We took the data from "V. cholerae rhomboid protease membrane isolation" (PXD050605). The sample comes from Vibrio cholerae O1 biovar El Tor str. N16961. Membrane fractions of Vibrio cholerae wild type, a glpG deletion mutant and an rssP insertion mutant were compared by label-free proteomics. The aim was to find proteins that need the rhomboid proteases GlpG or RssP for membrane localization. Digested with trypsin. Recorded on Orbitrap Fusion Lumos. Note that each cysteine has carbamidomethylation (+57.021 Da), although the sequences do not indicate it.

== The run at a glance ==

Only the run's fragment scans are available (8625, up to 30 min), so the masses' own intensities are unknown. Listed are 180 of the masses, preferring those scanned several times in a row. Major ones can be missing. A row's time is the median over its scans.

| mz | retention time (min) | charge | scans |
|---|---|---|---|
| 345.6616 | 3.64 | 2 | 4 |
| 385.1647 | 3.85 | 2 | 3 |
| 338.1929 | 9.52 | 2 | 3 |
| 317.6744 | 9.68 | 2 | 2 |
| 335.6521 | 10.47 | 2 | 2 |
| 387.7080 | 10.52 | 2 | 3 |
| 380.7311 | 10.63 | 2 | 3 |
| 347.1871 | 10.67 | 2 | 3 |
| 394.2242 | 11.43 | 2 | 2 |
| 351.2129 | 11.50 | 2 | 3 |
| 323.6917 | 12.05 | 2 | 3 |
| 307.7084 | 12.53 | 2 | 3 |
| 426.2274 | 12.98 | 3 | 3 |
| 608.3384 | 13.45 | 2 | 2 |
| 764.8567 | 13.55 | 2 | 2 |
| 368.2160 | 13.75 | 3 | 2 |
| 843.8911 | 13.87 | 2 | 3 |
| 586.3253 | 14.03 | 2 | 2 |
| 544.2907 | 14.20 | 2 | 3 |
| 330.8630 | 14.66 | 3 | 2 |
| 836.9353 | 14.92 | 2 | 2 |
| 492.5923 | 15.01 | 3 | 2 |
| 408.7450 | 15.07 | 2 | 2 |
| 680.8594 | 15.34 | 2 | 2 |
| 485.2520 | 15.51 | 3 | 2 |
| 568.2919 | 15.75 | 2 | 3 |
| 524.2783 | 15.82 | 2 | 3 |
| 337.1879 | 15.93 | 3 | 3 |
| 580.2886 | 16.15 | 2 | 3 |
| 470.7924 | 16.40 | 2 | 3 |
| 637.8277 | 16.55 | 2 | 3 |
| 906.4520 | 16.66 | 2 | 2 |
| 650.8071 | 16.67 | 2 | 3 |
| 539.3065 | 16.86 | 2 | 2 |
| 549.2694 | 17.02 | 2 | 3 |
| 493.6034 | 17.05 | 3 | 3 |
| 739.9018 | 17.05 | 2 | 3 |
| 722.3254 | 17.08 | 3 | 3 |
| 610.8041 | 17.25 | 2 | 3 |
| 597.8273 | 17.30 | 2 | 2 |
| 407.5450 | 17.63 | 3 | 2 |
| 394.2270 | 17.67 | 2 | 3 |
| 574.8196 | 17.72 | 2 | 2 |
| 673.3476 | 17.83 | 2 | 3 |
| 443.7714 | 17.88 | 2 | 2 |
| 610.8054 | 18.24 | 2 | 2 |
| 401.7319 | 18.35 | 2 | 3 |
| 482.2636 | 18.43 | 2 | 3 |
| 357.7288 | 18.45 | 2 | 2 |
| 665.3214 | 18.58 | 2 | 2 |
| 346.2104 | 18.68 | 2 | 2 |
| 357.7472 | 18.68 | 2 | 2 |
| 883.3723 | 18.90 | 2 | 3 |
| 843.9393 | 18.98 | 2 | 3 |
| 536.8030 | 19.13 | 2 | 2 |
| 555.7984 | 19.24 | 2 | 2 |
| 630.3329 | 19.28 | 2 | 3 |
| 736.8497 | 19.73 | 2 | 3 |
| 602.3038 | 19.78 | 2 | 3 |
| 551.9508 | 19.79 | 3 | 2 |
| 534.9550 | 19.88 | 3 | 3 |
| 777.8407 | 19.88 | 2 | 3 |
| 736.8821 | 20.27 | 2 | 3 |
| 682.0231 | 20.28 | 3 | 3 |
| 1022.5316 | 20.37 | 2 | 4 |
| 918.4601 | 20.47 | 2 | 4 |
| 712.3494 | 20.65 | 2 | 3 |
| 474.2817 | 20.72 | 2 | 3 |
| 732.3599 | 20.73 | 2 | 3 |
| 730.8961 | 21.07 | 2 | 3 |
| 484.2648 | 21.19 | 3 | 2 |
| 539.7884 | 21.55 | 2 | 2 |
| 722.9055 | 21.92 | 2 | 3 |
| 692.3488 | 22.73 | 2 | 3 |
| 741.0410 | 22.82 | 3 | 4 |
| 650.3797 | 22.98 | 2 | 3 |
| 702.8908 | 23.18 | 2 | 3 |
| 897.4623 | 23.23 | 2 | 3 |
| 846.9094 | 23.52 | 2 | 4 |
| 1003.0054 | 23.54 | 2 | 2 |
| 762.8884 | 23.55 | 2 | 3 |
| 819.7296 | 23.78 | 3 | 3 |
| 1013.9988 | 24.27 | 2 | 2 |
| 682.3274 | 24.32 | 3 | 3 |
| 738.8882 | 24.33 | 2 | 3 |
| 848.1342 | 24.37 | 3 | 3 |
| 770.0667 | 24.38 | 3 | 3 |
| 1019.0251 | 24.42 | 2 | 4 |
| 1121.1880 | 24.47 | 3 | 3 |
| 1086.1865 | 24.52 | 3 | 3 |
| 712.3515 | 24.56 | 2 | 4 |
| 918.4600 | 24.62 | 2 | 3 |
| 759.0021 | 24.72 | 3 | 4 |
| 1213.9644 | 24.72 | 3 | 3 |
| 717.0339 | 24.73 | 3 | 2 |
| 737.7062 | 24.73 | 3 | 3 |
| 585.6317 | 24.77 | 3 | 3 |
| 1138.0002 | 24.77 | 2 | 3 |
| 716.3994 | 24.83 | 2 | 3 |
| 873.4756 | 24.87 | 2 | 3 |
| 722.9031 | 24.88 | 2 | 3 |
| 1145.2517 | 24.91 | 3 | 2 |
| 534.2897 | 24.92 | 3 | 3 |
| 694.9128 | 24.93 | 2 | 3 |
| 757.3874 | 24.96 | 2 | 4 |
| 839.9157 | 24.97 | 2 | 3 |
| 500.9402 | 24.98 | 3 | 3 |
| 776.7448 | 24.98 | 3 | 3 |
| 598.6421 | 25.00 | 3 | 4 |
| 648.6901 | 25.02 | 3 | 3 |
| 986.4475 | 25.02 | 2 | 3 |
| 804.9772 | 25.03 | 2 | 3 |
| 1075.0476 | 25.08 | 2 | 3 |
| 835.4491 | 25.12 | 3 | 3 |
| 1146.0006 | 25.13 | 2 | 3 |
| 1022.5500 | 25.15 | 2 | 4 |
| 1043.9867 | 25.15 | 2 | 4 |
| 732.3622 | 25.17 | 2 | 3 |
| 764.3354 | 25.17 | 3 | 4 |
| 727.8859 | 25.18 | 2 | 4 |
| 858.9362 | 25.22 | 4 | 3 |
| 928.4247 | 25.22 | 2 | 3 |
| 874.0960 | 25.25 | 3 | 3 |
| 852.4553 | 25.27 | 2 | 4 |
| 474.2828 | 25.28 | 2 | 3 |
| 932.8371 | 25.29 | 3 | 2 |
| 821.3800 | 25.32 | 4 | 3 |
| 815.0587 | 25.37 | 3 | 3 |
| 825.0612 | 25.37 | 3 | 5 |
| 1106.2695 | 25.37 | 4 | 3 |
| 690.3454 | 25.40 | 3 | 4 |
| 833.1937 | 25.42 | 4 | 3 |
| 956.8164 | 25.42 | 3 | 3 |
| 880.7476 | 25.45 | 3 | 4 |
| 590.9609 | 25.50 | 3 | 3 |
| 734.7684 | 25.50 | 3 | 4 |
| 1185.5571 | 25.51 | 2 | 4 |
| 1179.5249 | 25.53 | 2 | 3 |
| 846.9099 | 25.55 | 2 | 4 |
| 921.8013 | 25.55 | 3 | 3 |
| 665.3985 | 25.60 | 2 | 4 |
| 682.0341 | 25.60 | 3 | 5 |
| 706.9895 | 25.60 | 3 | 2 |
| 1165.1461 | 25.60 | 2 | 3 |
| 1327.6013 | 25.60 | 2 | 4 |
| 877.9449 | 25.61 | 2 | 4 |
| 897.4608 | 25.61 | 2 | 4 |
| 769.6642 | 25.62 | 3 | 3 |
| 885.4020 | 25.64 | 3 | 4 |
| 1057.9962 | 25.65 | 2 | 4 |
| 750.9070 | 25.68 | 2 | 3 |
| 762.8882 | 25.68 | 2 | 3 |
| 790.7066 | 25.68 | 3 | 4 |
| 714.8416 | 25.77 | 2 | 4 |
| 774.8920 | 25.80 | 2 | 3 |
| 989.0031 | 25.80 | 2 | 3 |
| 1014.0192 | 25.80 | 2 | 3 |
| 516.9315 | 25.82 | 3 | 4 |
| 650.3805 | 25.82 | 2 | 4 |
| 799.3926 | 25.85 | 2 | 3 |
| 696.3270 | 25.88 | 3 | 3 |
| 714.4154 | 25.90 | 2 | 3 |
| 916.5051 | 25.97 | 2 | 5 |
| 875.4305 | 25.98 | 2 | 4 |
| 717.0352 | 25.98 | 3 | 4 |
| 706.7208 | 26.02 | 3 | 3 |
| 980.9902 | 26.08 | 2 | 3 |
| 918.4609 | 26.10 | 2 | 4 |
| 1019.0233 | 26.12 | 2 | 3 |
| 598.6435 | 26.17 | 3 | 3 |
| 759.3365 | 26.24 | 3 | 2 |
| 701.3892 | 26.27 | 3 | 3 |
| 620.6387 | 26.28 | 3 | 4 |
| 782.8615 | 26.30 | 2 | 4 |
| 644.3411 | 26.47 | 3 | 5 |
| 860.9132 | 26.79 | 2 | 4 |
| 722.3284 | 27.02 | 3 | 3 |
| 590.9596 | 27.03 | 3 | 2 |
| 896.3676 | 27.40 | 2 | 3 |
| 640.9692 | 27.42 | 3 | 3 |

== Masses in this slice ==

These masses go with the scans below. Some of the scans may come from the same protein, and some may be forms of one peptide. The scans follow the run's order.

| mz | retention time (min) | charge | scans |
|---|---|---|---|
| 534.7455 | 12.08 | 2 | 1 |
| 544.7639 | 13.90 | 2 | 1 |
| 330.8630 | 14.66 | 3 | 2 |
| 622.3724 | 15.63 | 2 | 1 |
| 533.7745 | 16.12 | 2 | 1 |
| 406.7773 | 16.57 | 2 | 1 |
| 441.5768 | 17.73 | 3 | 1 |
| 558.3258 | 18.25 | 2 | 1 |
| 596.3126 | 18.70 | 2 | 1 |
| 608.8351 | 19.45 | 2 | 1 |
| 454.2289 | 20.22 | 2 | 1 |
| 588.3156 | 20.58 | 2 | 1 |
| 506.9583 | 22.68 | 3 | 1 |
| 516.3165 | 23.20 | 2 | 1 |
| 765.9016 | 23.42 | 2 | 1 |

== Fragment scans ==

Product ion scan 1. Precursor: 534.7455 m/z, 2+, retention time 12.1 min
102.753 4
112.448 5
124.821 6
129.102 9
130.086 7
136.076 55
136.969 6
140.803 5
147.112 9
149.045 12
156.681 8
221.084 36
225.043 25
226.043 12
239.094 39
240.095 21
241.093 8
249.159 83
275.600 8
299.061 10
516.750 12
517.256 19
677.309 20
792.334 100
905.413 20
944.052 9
Fragment ions: 129.102 [y1-H2O+], 130.086 [y1-NH3+], 136.076 [immonium Y], 147.112 [y1+], 249.159 [a2+], 677.309 [y6+], 792.334 [y7+], 905.413 [y8+]
What it could be:
1. YIDTNGEEK	99%
From: DNA-binding protein (VC_1130, Q9KSX6)

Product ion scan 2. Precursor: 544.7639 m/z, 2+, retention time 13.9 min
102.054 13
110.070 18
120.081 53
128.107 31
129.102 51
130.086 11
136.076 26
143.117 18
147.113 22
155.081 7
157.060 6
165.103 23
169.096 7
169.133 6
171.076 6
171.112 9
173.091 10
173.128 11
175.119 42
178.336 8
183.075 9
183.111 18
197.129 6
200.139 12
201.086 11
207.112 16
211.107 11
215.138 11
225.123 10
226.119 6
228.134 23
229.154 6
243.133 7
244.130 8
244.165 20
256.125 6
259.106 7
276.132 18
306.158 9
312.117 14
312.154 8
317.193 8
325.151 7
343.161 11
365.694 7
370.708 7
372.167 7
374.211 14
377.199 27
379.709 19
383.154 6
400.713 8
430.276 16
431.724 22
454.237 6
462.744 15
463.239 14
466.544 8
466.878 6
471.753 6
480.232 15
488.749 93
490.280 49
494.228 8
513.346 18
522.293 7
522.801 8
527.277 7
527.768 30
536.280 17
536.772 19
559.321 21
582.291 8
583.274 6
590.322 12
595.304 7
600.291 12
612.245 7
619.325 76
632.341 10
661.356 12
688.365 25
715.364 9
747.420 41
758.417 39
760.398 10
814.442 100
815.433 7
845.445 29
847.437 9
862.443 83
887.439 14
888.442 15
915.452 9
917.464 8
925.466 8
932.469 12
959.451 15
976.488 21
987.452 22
Fragment ions: 102.054 [a1+], 173.091 [a2+], 175.119 [y1+], 183.075 [b2-H2O+], 201.086 [b2+], 312.117 [b3-H2O+], 317.193 [y3+], 383.154 [b4-H2O+], 430.276 [y4+], 559.321 [y5+], 688.365 [y6+], 888.442 [y8+]
What it could be:
1. EAEAEEIAAR	90%
From: DNA-binding protein (VC_1130, Q9KSX6)
Likely interfering peptide: LNDKEIAMR [z=2] - 228.134 [b2+], 306.158 [y2+], 343.161 [b3+], 377.199 [y3+], 490.280 [y4+], 619.325 [y5+], 747.420 [y6+], 862.443 [y7+], 976.488 [y8+]

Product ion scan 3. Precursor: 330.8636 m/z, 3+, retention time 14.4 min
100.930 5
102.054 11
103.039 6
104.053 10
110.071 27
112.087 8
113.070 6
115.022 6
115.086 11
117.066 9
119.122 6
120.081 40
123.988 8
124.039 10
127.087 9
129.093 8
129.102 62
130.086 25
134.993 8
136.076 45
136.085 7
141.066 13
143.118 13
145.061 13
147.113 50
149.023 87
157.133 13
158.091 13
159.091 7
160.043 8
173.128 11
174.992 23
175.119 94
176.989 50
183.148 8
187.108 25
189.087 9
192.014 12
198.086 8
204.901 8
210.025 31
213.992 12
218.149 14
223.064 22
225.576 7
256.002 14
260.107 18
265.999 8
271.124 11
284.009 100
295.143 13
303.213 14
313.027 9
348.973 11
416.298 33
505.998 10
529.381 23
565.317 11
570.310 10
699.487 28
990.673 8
Fragment ions: 104.053 [immonium M], 112.087 [immonium R-NH3], 117.066 [a2+], 145.061 [b2+], 158.091 [y1-NH3+], 175.119 [y1+], 303.213 [y2+], 416.298 [y3+], 529.381 [y4+], 699.487 [y6+]
What it could be:
1. SGM[+15.9949]GLILKR	99%
From: ParA family protein (VC_2061, Q9KQD9)

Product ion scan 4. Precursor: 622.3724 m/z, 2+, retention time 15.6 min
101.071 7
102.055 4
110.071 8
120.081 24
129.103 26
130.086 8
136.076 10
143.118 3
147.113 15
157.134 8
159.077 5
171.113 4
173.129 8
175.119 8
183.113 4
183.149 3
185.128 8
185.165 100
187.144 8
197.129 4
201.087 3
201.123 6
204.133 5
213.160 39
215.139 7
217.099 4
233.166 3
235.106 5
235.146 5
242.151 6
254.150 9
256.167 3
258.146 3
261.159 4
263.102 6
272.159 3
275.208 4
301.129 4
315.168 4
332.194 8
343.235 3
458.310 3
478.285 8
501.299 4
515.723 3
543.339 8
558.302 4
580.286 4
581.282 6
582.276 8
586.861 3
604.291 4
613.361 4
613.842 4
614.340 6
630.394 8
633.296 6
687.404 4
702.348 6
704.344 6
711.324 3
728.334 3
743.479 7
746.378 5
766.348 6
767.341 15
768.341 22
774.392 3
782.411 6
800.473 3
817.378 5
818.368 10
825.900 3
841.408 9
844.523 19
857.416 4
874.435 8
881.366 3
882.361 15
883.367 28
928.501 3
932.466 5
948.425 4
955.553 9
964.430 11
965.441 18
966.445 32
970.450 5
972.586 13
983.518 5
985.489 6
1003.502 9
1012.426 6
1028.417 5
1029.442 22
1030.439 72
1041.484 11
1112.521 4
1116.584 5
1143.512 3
Fragment ions: 101.071 [immonium Q], 129.103 [y1-H2O+], 130.086 [y1-NH3+], 147.113 [y1+], 159.077 [b2+], 254.150 [b3-H2O+], 272.159 [b3+], 275.208 [y2+], 478.285 [y8-NH3++], 543.339 [y9++], 630.394 [y5+], 743.479 [y6+], 844.523 [y7+], 955.553 [y8-NH3+], 972.586 [y8+]
What it could be:
1. ASLQTLNQLKK	90%
From: ParA family protein (VC_2061, Q9KQD9)

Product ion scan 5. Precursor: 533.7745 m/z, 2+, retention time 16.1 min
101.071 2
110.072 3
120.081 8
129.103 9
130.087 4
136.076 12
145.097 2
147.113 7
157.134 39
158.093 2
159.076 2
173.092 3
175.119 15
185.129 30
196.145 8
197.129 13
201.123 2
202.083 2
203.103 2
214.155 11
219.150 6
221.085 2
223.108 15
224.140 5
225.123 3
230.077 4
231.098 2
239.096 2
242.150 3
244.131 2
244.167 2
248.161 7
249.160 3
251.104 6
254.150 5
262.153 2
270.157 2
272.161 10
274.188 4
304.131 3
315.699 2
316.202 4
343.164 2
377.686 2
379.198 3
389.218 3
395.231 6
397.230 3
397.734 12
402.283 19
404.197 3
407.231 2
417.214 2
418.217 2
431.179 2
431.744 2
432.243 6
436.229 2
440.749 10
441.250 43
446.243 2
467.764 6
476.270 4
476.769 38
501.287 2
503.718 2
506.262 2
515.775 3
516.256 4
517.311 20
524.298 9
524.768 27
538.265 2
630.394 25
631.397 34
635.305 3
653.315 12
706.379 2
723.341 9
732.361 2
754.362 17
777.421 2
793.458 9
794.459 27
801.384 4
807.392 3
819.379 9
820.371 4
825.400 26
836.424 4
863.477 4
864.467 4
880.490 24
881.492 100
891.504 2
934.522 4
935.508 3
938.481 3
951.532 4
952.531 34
Fragment ions: 101.071 [a1+], 120.081 [immonium F], 129.103 [y1-H2O+], 130.087 [y1-NH3+], 147.113 [y1+], 214.155 [a2+], 224.140 [b2-H2O+], 225.123 [b2-NH3+], 242.150 [b2+], 248.161 [y2+], 377.686 [y6++], 395.231 [y3+], 404.197 [y7-H2O++], 506.262 [y4-H2O+], 524.768 [precursor-H2O++], 635.305 [y5-H2O+], 653.315 [y5+], 754.362 [y6+], 801.384 [b7-H2O+], 807.392 [y7-H2O+], 825.400 [y7+], 938.481 [y8+]
What it could be:
1. QLATEEFTK	99%
From: cGAMP-activated phospholipase (capV, Q9KVG8)
Likely interfering peptide: LASYLDKVR [z=2] - 175.119 [y1+], 185.129 [b2+], 272.161 [b3+], 274.188 [y2+], 402.283 [y3+], 517.311 [y4+], 630.394 [y5+], 793.458 [y6+], 880.490 [y7+], 951.532 [y8+]

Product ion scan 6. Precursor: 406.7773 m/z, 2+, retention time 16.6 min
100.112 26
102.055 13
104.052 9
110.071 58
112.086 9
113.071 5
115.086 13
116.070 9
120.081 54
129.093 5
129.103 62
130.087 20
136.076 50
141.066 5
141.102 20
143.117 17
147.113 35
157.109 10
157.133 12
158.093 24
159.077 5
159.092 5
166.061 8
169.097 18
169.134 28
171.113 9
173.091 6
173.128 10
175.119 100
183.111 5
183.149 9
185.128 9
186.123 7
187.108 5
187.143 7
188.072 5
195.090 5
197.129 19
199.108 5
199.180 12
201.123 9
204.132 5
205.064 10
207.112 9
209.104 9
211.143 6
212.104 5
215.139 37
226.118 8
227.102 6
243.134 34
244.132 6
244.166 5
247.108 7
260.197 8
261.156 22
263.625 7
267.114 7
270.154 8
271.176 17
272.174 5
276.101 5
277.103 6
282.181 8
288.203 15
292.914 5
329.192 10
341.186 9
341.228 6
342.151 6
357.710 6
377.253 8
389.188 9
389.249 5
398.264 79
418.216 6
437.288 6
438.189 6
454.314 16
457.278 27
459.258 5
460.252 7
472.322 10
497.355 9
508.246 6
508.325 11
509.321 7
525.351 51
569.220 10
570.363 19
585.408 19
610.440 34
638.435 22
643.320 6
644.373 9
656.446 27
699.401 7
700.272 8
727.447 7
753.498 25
Fragment ions: 112.086 [immonium R-NH3], 157.109 [y1-H2O+], 158.093 [y1-NH3+], 175.119 [y1+], 271.176 [y2-NH3+], 288.203 [y2+], 341.228 [b3+], 398.264 [precursor-NH3++], 437.288 [b4-NH3+], 454.314 [b4+], 472.322 [y4+], 497.355 [a5+], 508.325 [b5-NH3+], 525.351 [b5+], 585.408 [y5+], 610.440 [a6+], 638.435 [b6+], 656.446 [y6+]
What it could be:
1. RALLALR	98%
From: ParA family protein (VC_2061, Q9KQD9)

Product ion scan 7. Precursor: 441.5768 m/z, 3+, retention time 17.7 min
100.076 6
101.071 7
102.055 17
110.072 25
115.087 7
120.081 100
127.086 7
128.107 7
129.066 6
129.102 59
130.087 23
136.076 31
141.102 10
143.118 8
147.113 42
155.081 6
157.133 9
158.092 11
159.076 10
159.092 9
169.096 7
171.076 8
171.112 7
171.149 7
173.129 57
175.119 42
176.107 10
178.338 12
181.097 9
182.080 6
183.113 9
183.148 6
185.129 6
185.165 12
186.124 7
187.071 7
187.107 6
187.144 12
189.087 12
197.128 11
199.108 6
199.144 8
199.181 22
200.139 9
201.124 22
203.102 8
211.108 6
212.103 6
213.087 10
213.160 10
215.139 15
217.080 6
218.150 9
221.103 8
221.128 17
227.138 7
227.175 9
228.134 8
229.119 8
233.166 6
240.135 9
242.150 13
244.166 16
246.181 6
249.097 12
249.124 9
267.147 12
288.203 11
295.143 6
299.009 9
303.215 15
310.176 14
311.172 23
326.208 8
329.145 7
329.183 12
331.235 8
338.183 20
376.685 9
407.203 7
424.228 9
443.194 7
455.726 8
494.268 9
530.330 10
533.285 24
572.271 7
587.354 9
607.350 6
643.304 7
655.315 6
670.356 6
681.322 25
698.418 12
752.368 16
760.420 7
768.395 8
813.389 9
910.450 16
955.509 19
Fragment ions: 136.076 [immonium Y], 158.092 [y1-NH3+], 173.129 [a2+], 175.119 [y1+], 183.113 [b2-H2O+], 201.124 [b2+], 303.215 [y2+], 407.203 [y6++], 455.726 [y7++], 813.389 [y6+], 910.450 [y7+]
What it could be:
1. VTIVPTMYDKR	98%
From: ParA family protein (VC_2061, Q9KQD9)

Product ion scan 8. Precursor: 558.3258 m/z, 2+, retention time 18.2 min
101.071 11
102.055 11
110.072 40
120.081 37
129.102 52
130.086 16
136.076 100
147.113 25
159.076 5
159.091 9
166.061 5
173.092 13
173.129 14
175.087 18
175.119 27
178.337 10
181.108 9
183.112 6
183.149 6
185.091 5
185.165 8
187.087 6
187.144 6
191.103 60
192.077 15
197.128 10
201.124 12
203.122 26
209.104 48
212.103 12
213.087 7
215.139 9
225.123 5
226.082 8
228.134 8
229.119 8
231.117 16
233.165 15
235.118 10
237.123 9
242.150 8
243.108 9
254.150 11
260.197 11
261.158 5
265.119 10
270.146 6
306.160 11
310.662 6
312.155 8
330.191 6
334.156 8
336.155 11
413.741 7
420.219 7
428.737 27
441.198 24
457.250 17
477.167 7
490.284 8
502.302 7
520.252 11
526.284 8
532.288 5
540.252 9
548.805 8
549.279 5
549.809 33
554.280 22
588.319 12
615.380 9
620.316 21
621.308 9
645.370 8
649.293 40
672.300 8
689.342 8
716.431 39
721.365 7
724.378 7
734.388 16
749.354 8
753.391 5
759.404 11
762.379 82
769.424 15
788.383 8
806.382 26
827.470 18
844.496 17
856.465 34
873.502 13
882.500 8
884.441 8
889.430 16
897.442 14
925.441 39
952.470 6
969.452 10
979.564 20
Compared with scan 4, the neutral mass is about 128.09 Da lighter. Recurring here: scan 4's b2+ and y1+. Shifted by that mass: scan 4's y5+ to 502.302 (y4+ here), y6+ to 615.380 (y5+ here), y7+ to 716.431 (y6+ here), y8+ to 844.496 (y7+ here).
Fragment ions: 101.071 [immonium Q], 129.102 [y1-H2O+], 130.086 [y1-NH3+], 147.113 [y1+], 159.076 [b2+], 254.150 [b3-H2O+], 260.197 [y2+], 413.741 [y7-H2O++], 502.302 [y4+], 549.809 [precursor-NH3++], 615.380 [y5+], 716.431 [y6+], 827.470 [y7-NH3+], 844.496 [y7+], 856.465 [b8+]
What it could be:
1. ASLQTLNQLK	90%
From: ParA family protein (VC_2061, Q9KQD9)

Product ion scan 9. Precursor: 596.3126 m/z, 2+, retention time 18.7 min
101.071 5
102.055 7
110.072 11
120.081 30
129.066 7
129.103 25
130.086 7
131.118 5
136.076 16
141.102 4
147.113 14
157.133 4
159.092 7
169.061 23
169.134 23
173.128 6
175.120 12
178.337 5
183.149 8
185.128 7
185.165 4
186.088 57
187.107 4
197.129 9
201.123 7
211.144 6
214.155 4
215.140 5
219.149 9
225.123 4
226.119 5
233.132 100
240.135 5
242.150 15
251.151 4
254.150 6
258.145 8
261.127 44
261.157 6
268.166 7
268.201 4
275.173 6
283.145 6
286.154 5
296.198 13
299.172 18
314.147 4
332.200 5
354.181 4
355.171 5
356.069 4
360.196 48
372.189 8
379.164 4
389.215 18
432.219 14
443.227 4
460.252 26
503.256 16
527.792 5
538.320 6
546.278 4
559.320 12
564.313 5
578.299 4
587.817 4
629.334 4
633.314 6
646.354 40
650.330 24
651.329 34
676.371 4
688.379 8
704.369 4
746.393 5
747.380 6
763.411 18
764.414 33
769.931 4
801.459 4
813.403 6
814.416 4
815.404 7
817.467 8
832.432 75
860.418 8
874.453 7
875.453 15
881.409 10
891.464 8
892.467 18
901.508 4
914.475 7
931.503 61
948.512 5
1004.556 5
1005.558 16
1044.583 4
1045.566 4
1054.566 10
Fragment ions: 101.071 [immonium Q], 129.103 [y1-H2O+], 130.086 [y1-NH3+], 147.113 [y1+], 159.092 [immonium W], 186.088 [internal AN], 187.107 [internal SV], 197.129 [b2-CH4SO+], 233.132 [a2+], 258.145 [y2-NH3+], 261.127 [b2+], 275.173 [y2+], 286.154 [internal VW], 296.198 [b3-CH4SO+], 314.147 [internal ANQ], 332.200 [a3+], 360.196 [b3+], 372.189 [y3-NH3+], 389.215 [y3+], 443.227 [y4-NH3+], 460.252 [y4+], 546.278 [b4+], 559.320 [y5+], 564.313 [precursor-CH4SO++], 629.334 [y6-NH3+], 633.314 [b5+], 646.354 [y6+], 814.416 [y7-H2O+], 815.404 [y7-NH3+], 832.432 [y7+], 914.475 [y8-NH3+], 931.503 [y8+], 1044.583 [y9+]
What it could be:
1. M[+15.9949]IVWSVANQK	99%
From: ParA family protein (VC_2061, Q9KQD9)

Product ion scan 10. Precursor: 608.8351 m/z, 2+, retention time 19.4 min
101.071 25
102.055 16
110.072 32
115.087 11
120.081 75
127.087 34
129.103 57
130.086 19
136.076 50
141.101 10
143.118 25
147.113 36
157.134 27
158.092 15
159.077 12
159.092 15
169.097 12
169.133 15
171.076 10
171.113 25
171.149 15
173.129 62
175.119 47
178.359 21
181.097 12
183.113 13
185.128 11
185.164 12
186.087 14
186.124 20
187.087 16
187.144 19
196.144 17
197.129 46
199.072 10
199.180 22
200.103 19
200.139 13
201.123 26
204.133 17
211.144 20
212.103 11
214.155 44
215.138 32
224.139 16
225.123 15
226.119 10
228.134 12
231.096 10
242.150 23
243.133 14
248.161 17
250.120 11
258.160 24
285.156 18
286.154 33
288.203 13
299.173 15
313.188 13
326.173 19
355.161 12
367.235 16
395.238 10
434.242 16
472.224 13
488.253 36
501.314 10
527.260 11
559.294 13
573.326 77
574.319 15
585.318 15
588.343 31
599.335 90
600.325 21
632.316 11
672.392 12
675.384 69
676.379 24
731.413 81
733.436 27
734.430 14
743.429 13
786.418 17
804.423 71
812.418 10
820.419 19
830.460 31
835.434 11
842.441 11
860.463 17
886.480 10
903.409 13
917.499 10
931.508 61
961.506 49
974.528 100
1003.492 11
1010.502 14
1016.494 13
Fragment ions: 129.103 [y1-H2O+], 130.086 [y1-NH3+], 147.113 [y1+], 159.092 [immonium W], 248.161 [y2+], 258.160 [a2+], 286.154 [b2+], 527.260 [b5-H2O+], 559.294 [y10++], 573.326 [y5+], 672.392 [y6+], 743.429 [y7+], 830.460 [y8+], 931.508 [y9+]
What it could be:
1. VWTSAVPIDTK	99%
From: ParA family protein (VC_2061, Q9KQD9)

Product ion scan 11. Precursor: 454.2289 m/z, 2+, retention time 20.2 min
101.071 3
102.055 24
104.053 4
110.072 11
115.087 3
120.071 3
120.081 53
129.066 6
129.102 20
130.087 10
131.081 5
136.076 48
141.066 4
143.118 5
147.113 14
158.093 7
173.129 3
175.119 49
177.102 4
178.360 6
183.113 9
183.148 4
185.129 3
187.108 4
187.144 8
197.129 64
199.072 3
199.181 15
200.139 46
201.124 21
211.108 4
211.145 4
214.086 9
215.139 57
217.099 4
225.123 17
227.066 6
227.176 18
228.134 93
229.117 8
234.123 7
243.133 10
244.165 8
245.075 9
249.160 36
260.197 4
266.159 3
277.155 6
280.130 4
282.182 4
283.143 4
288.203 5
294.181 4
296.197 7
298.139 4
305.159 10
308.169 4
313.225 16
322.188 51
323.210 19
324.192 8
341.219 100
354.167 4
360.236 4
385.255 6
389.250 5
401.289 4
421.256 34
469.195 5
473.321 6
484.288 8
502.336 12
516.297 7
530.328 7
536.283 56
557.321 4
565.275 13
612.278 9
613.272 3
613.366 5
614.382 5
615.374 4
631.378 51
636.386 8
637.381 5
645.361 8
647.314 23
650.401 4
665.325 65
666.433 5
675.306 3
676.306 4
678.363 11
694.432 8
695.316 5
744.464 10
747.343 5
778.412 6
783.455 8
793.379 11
Fragment ions: 102.055 [a1+], 120.081 [immonium F], 158.093 [y1-NH3+], 175.119 [y1+], 215.139 [a2+], 225.123 [b2-H2O+], 243.133 [b2+], 305.159 [y2-NH3+], 322.188 [y2+], 354.167 [b3-H2O+], 421.256 [y3+], 469.195 [b4-H2O+], 536.283 [y4+], 647.314 [y5-H2O+], 665.325 [y5+], 778.412 [y6+]
What it could be:
1. ELEDVFR	99%
From: cGAMP-activated phospholipase (capV, Q9KVG8)

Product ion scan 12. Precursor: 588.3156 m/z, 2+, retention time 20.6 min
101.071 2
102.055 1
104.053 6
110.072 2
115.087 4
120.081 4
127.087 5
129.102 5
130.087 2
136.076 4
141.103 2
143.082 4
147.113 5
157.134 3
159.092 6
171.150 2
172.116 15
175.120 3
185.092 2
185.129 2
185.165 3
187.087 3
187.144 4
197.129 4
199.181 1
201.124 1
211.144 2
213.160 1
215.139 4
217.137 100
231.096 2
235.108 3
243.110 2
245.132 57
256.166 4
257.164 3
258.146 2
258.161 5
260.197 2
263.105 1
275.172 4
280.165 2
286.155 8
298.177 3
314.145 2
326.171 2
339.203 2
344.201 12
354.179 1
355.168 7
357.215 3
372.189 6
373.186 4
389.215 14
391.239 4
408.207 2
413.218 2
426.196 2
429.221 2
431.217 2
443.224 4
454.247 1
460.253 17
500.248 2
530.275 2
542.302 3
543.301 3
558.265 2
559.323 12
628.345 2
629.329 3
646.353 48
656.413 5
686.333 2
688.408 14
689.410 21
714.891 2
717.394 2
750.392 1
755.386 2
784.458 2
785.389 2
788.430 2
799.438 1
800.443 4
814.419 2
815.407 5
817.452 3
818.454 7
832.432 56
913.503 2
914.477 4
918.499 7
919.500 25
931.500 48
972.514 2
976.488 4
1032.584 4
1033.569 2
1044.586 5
Against scan 9, the neutral mass is about 15.99 Da lighter. Recurring here: scan 9's y2+, y3+, y4+, y5+, y6+, y7+, y8+ and y9+. Moved by the same mass: scan 9's b2+ to 245.132, b3+ to 344.201, b4+ to 530.275.
Fragment ions: 101.071 [immonium Q], 104.053 [immonium M], 129.102 [y1-H2O+], 130.087 [y1-NH3+], 147.113 [y1+], 159.092 [immonium W], 185.165 [internal IV-CO], 213.160 [internal IV], 217.137 [a2+], 243.110 [internal NQ], 245.132 [b2+], 258.146 [y2-NH3+], 258.161 [internal VW-CO], 275.172 [y2+], 280.165 [y5++], 286.155 [internal VW], 314.145 [internal ANQ], 344.201 [b3+], 372.189 [y3-NH3+], 373.186 [internal VWS], 389.215 [y3+], 408.207 [y7-NH3++], 413.218 [internal VANQ], 443.224 [y4-NH3+], 460.253 [y4+], 530.275 [b4+], 559.323 [y5+], 628.345 [y6-H2O+], 629.329 [y6-NH3+], 646.353 [y6+], 814.419 [y7-H2O+], 815.407 [y7-NH3+], 832.432 [y7+], 914.477 [y8-NH3+], 931.500 [y8+], 1044.586 [y9+]
What it could be:
1. MIVWSVANQK	99%
From: ParA family protein (VC_2061, Q9KQD9)
Likely interfering peptide: AAITEPSIMLK [z=2] - 143.082 [b2+], 256.166 [b3+], 260.197 [y2+], 357.215 [b4+], 391.239 [y3+], 688.408 [y6+], 817.452 [y7+], 918.499 [y8+]

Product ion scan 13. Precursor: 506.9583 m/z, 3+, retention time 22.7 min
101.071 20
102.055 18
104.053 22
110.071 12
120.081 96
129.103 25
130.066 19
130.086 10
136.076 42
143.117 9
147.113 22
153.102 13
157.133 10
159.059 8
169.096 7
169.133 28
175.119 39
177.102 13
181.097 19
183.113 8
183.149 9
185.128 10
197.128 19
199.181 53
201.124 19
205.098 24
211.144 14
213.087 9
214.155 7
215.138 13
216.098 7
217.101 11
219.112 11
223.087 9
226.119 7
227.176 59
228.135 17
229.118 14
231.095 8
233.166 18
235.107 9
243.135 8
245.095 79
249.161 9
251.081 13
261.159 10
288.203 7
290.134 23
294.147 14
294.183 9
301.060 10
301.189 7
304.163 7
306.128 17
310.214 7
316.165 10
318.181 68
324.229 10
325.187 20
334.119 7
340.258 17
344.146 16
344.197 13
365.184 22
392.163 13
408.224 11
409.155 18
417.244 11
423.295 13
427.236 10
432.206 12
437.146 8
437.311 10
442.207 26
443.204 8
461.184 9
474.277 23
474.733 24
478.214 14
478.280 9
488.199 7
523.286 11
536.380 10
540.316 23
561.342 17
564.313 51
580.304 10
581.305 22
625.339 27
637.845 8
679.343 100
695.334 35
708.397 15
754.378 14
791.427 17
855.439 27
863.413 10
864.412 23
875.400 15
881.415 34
Fragment ions: 101.071 [immonium Q], 102.055 [immonium E], 104.053 [immonium M], 120.081 [immonium F], 129.103 [y1-H2O+], 130.086 [y1-NH3+], 147.113 [y1+], 199.181 [a2+], 227.176 [b2+], 294.147 [y2+], 301.189 [y3-CH4SO+], 310.214 [internal IPV], 324.229 [internal LIP], 325.187 [internal PVQ], 340.258 [b3+], 365.184 [y3+], 423.295 [internal LIPV], 437.311 [b4+], 536.380 [b5+], 561.342 [y5-CH4SO+], 581.305 [y10-H2O++], 625.339 [y5+], 637.845 [y11-H2O++], 754.378 [y6+], 791.427 [y7-CH4SO+]
What it could be:
1. ILIPVQTEFLAM[+15.9949]K	99%
From: ParA family protein (VC_2061, Q9KQD9)

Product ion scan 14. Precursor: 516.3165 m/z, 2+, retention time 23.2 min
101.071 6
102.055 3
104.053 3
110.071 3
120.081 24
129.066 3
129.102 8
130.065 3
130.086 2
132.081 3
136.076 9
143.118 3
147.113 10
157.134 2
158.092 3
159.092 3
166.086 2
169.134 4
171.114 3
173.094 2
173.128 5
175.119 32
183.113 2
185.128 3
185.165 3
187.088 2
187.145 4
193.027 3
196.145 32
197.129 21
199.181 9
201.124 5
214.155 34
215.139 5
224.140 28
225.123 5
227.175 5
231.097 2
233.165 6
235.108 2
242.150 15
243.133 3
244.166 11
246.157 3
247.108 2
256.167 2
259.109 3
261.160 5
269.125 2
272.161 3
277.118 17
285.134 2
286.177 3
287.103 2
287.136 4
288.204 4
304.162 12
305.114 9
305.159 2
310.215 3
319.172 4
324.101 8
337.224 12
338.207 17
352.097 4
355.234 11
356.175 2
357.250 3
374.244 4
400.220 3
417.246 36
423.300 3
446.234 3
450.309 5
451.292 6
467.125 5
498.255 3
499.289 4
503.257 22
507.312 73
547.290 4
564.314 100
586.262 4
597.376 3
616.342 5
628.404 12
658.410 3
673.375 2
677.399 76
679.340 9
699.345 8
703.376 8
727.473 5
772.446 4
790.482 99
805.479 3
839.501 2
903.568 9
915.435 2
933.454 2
Fragment ions: 101.071 [a1+], 102.055 [immonium E], 120.081 [immonium F], 158.092 [y1-NH3+], 175.119 [y1+], 199.181 [internal LL-CO], 214.155 [a2+], 215.139 [internal LE-CO], 224.140 [b2-H2O+], 225.123 [b2-NH3+], 227.175 [internal LL], 233.165 [internal LF-CO], 242.150 [b2+], 243.133 [internal LE], 261.160 [internal LF], 287.136 [y2-NH3+], 304.162 [y2+], 337.224 [b3-H2O+], 338.207 [b3-NH3+], 355.234 [b3+], 374.244 [internal LLF], 400.220 [y3-NH3+], 417.246 [y3+], 450.309 [b4-H2O+], 451.292 [b4-NH3+], 507.312 [precursor-H2O++], 547.290 [y4-NH3+], 564.314 [y4+], 597.376 [b5-H2O+], 677.399 [y5+], 790.482 [y6+], 839.501 [b7-H2O+], 903.568 [y7+]
What it could be:
1. QLLLFLER	99%
From: ParA family protein (VC_2061, Q9KQD9)
Likely interfering peptide: FHATELFSLGAEAR [z=3] - 246.157 [y2+], 285.134 [b2+], 356.175 [b3+], 446.234 [y4+], 503.257 [y5+], 586.262 [b5+], 616.342 [y6+], 699.345 [b6+], 703.376 [y7+]

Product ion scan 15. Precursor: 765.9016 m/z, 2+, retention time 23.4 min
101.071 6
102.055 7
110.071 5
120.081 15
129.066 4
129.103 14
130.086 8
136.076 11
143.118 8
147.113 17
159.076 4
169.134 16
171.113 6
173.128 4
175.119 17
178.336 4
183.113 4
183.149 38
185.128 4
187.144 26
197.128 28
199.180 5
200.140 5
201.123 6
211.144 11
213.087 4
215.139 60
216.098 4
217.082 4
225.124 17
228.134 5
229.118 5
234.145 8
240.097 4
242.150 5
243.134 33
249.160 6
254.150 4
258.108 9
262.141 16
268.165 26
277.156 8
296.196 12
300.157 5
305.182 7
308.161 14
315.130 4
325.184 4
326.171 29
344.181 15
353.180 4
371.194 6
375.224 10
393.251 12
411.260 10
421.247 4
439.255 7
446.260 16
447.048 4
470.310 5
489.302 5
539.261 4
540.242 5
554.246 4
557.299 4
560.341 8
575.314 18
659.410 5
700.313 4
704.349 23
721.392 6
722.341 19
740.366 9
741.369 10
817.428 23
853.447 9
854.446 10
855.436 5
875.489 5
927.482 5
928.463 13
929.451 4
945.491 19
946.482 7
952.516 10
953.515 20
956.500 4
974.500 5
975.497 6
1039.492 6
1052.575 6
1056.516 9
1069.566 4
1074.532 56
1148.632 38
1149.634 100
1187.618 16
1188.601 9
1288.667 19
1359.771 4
Fragment ions: 101.071 [immonium Q], 102.055 [a1+], 129.103 [y1-H2O+], 130.086 [y1-NH3+], 147.113 [y1+], 215.139 [a2+], 225.124 [b2-H2O+], 243.134 [b2+], 262.141 [y2+], 300.157 [internal ALD], 326.171 [b3-H2O+], 344.181 [b3+], 353.180 [internal IEQ-H2O], 371.194 [internal IEQ], 375.224 [y3+], 439.255 [b4-H2O+], 446.260 [y4+], 557.299 [y5-H2O+], 704.349 [y6+], 817.428 [y7+], 927.482 [y8-H2O+], 928.463 [y8-NH3+], 945.491 [y8+], 956.500 [b8+], 1056.516 [y9-H2O+], 1074.532 [y9+], 1187.618 [y10+], 1288.667 [y11+]
What it could be:
1. ELTIEQLEEALDK	99%
From: DNA-binding protein (VC_1130, Q9KSX6)
Likely interfering peptide: GLPIPVVITVYSDR [z=2] - 171.113 [b2+], 175.119 [y1+], 268.165 [b3+], 540.242 [y4+], 853.447 [y7+], 952.516 [y8+], 1148.632 [y10+]

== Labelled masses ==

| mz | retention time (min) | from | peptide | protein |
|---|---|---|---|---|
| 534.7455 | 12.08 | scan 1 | YIDTNGEEK | DNA-binding protein (Q9KSX6) |
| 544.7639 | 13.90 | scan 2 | EAEAEEIAAR | DNA-binding protein (Q9KSX6) |
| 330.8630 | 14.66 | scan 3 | SGM[+15.9949]GLILKR | ParA family protein (Q9KQD9) |
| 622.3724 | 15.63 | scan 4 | ASLQTLNQLKK | ParA family protein (Q9KQD9) |
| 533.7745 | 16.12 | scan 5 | QLATEEFTK | capV |
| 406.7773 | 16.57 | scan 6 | RALLALR | ParA family protein (Q9KQD9) |
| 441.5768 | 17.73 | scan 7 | VTIVPTMYDKR | ParA family protein (Q9KQD9) |
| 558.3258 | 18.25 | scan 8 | ASLQTLNQLK | ParA family protein (Q9KQD9) |
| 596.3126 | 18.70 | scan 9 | M[+15.9949]IVWSVANQK | ParA family protein (Q9KQD9) |
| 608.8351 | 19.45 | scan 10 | VWTSAVPIDTK | ParA family protein (Q9KQD9) |
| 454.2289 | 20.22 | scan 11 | ELEDVFR | capV |
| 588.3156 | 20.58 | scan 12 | MIVWSVANQK | ParA family protein (Q9KQD9) |
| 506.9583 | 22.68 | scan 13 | ILIPVQTEFLAM[+15.9949]K | ParA family protein (Q9KQD9) |
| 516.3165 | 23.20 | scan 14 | QLLLFLER | ParA family protein (Q9KQD9) |
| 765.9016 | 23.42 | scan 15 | ELTIEQLEEALDK | DNA-binding protein (Q9KSX6) |

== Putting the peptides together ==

- Scans 1, 2 and 15: 3 peptides of DNA-binding protein (VC_1130, Q9KSX6). These scans cover residues 22-34, 44-53 and 102-110 of its 137 residues.
- Scans 3, 4, 6, 7, 8, 9, 10, 12, 13 and 14: 9 peptides of ParA family protein (VC_2061, Q9KQD9). These scans cover residues 1-10, 105-119, 147-159, 181-191, 194-204, 210-220 and 246-253 of its 258 residues.
- Scans 5 and 11: 2 peptides of cGAMP-activated phospholipase (capV, Q9KVG8). These scans cover residues 79-85 and 331-339 of its 355 residues.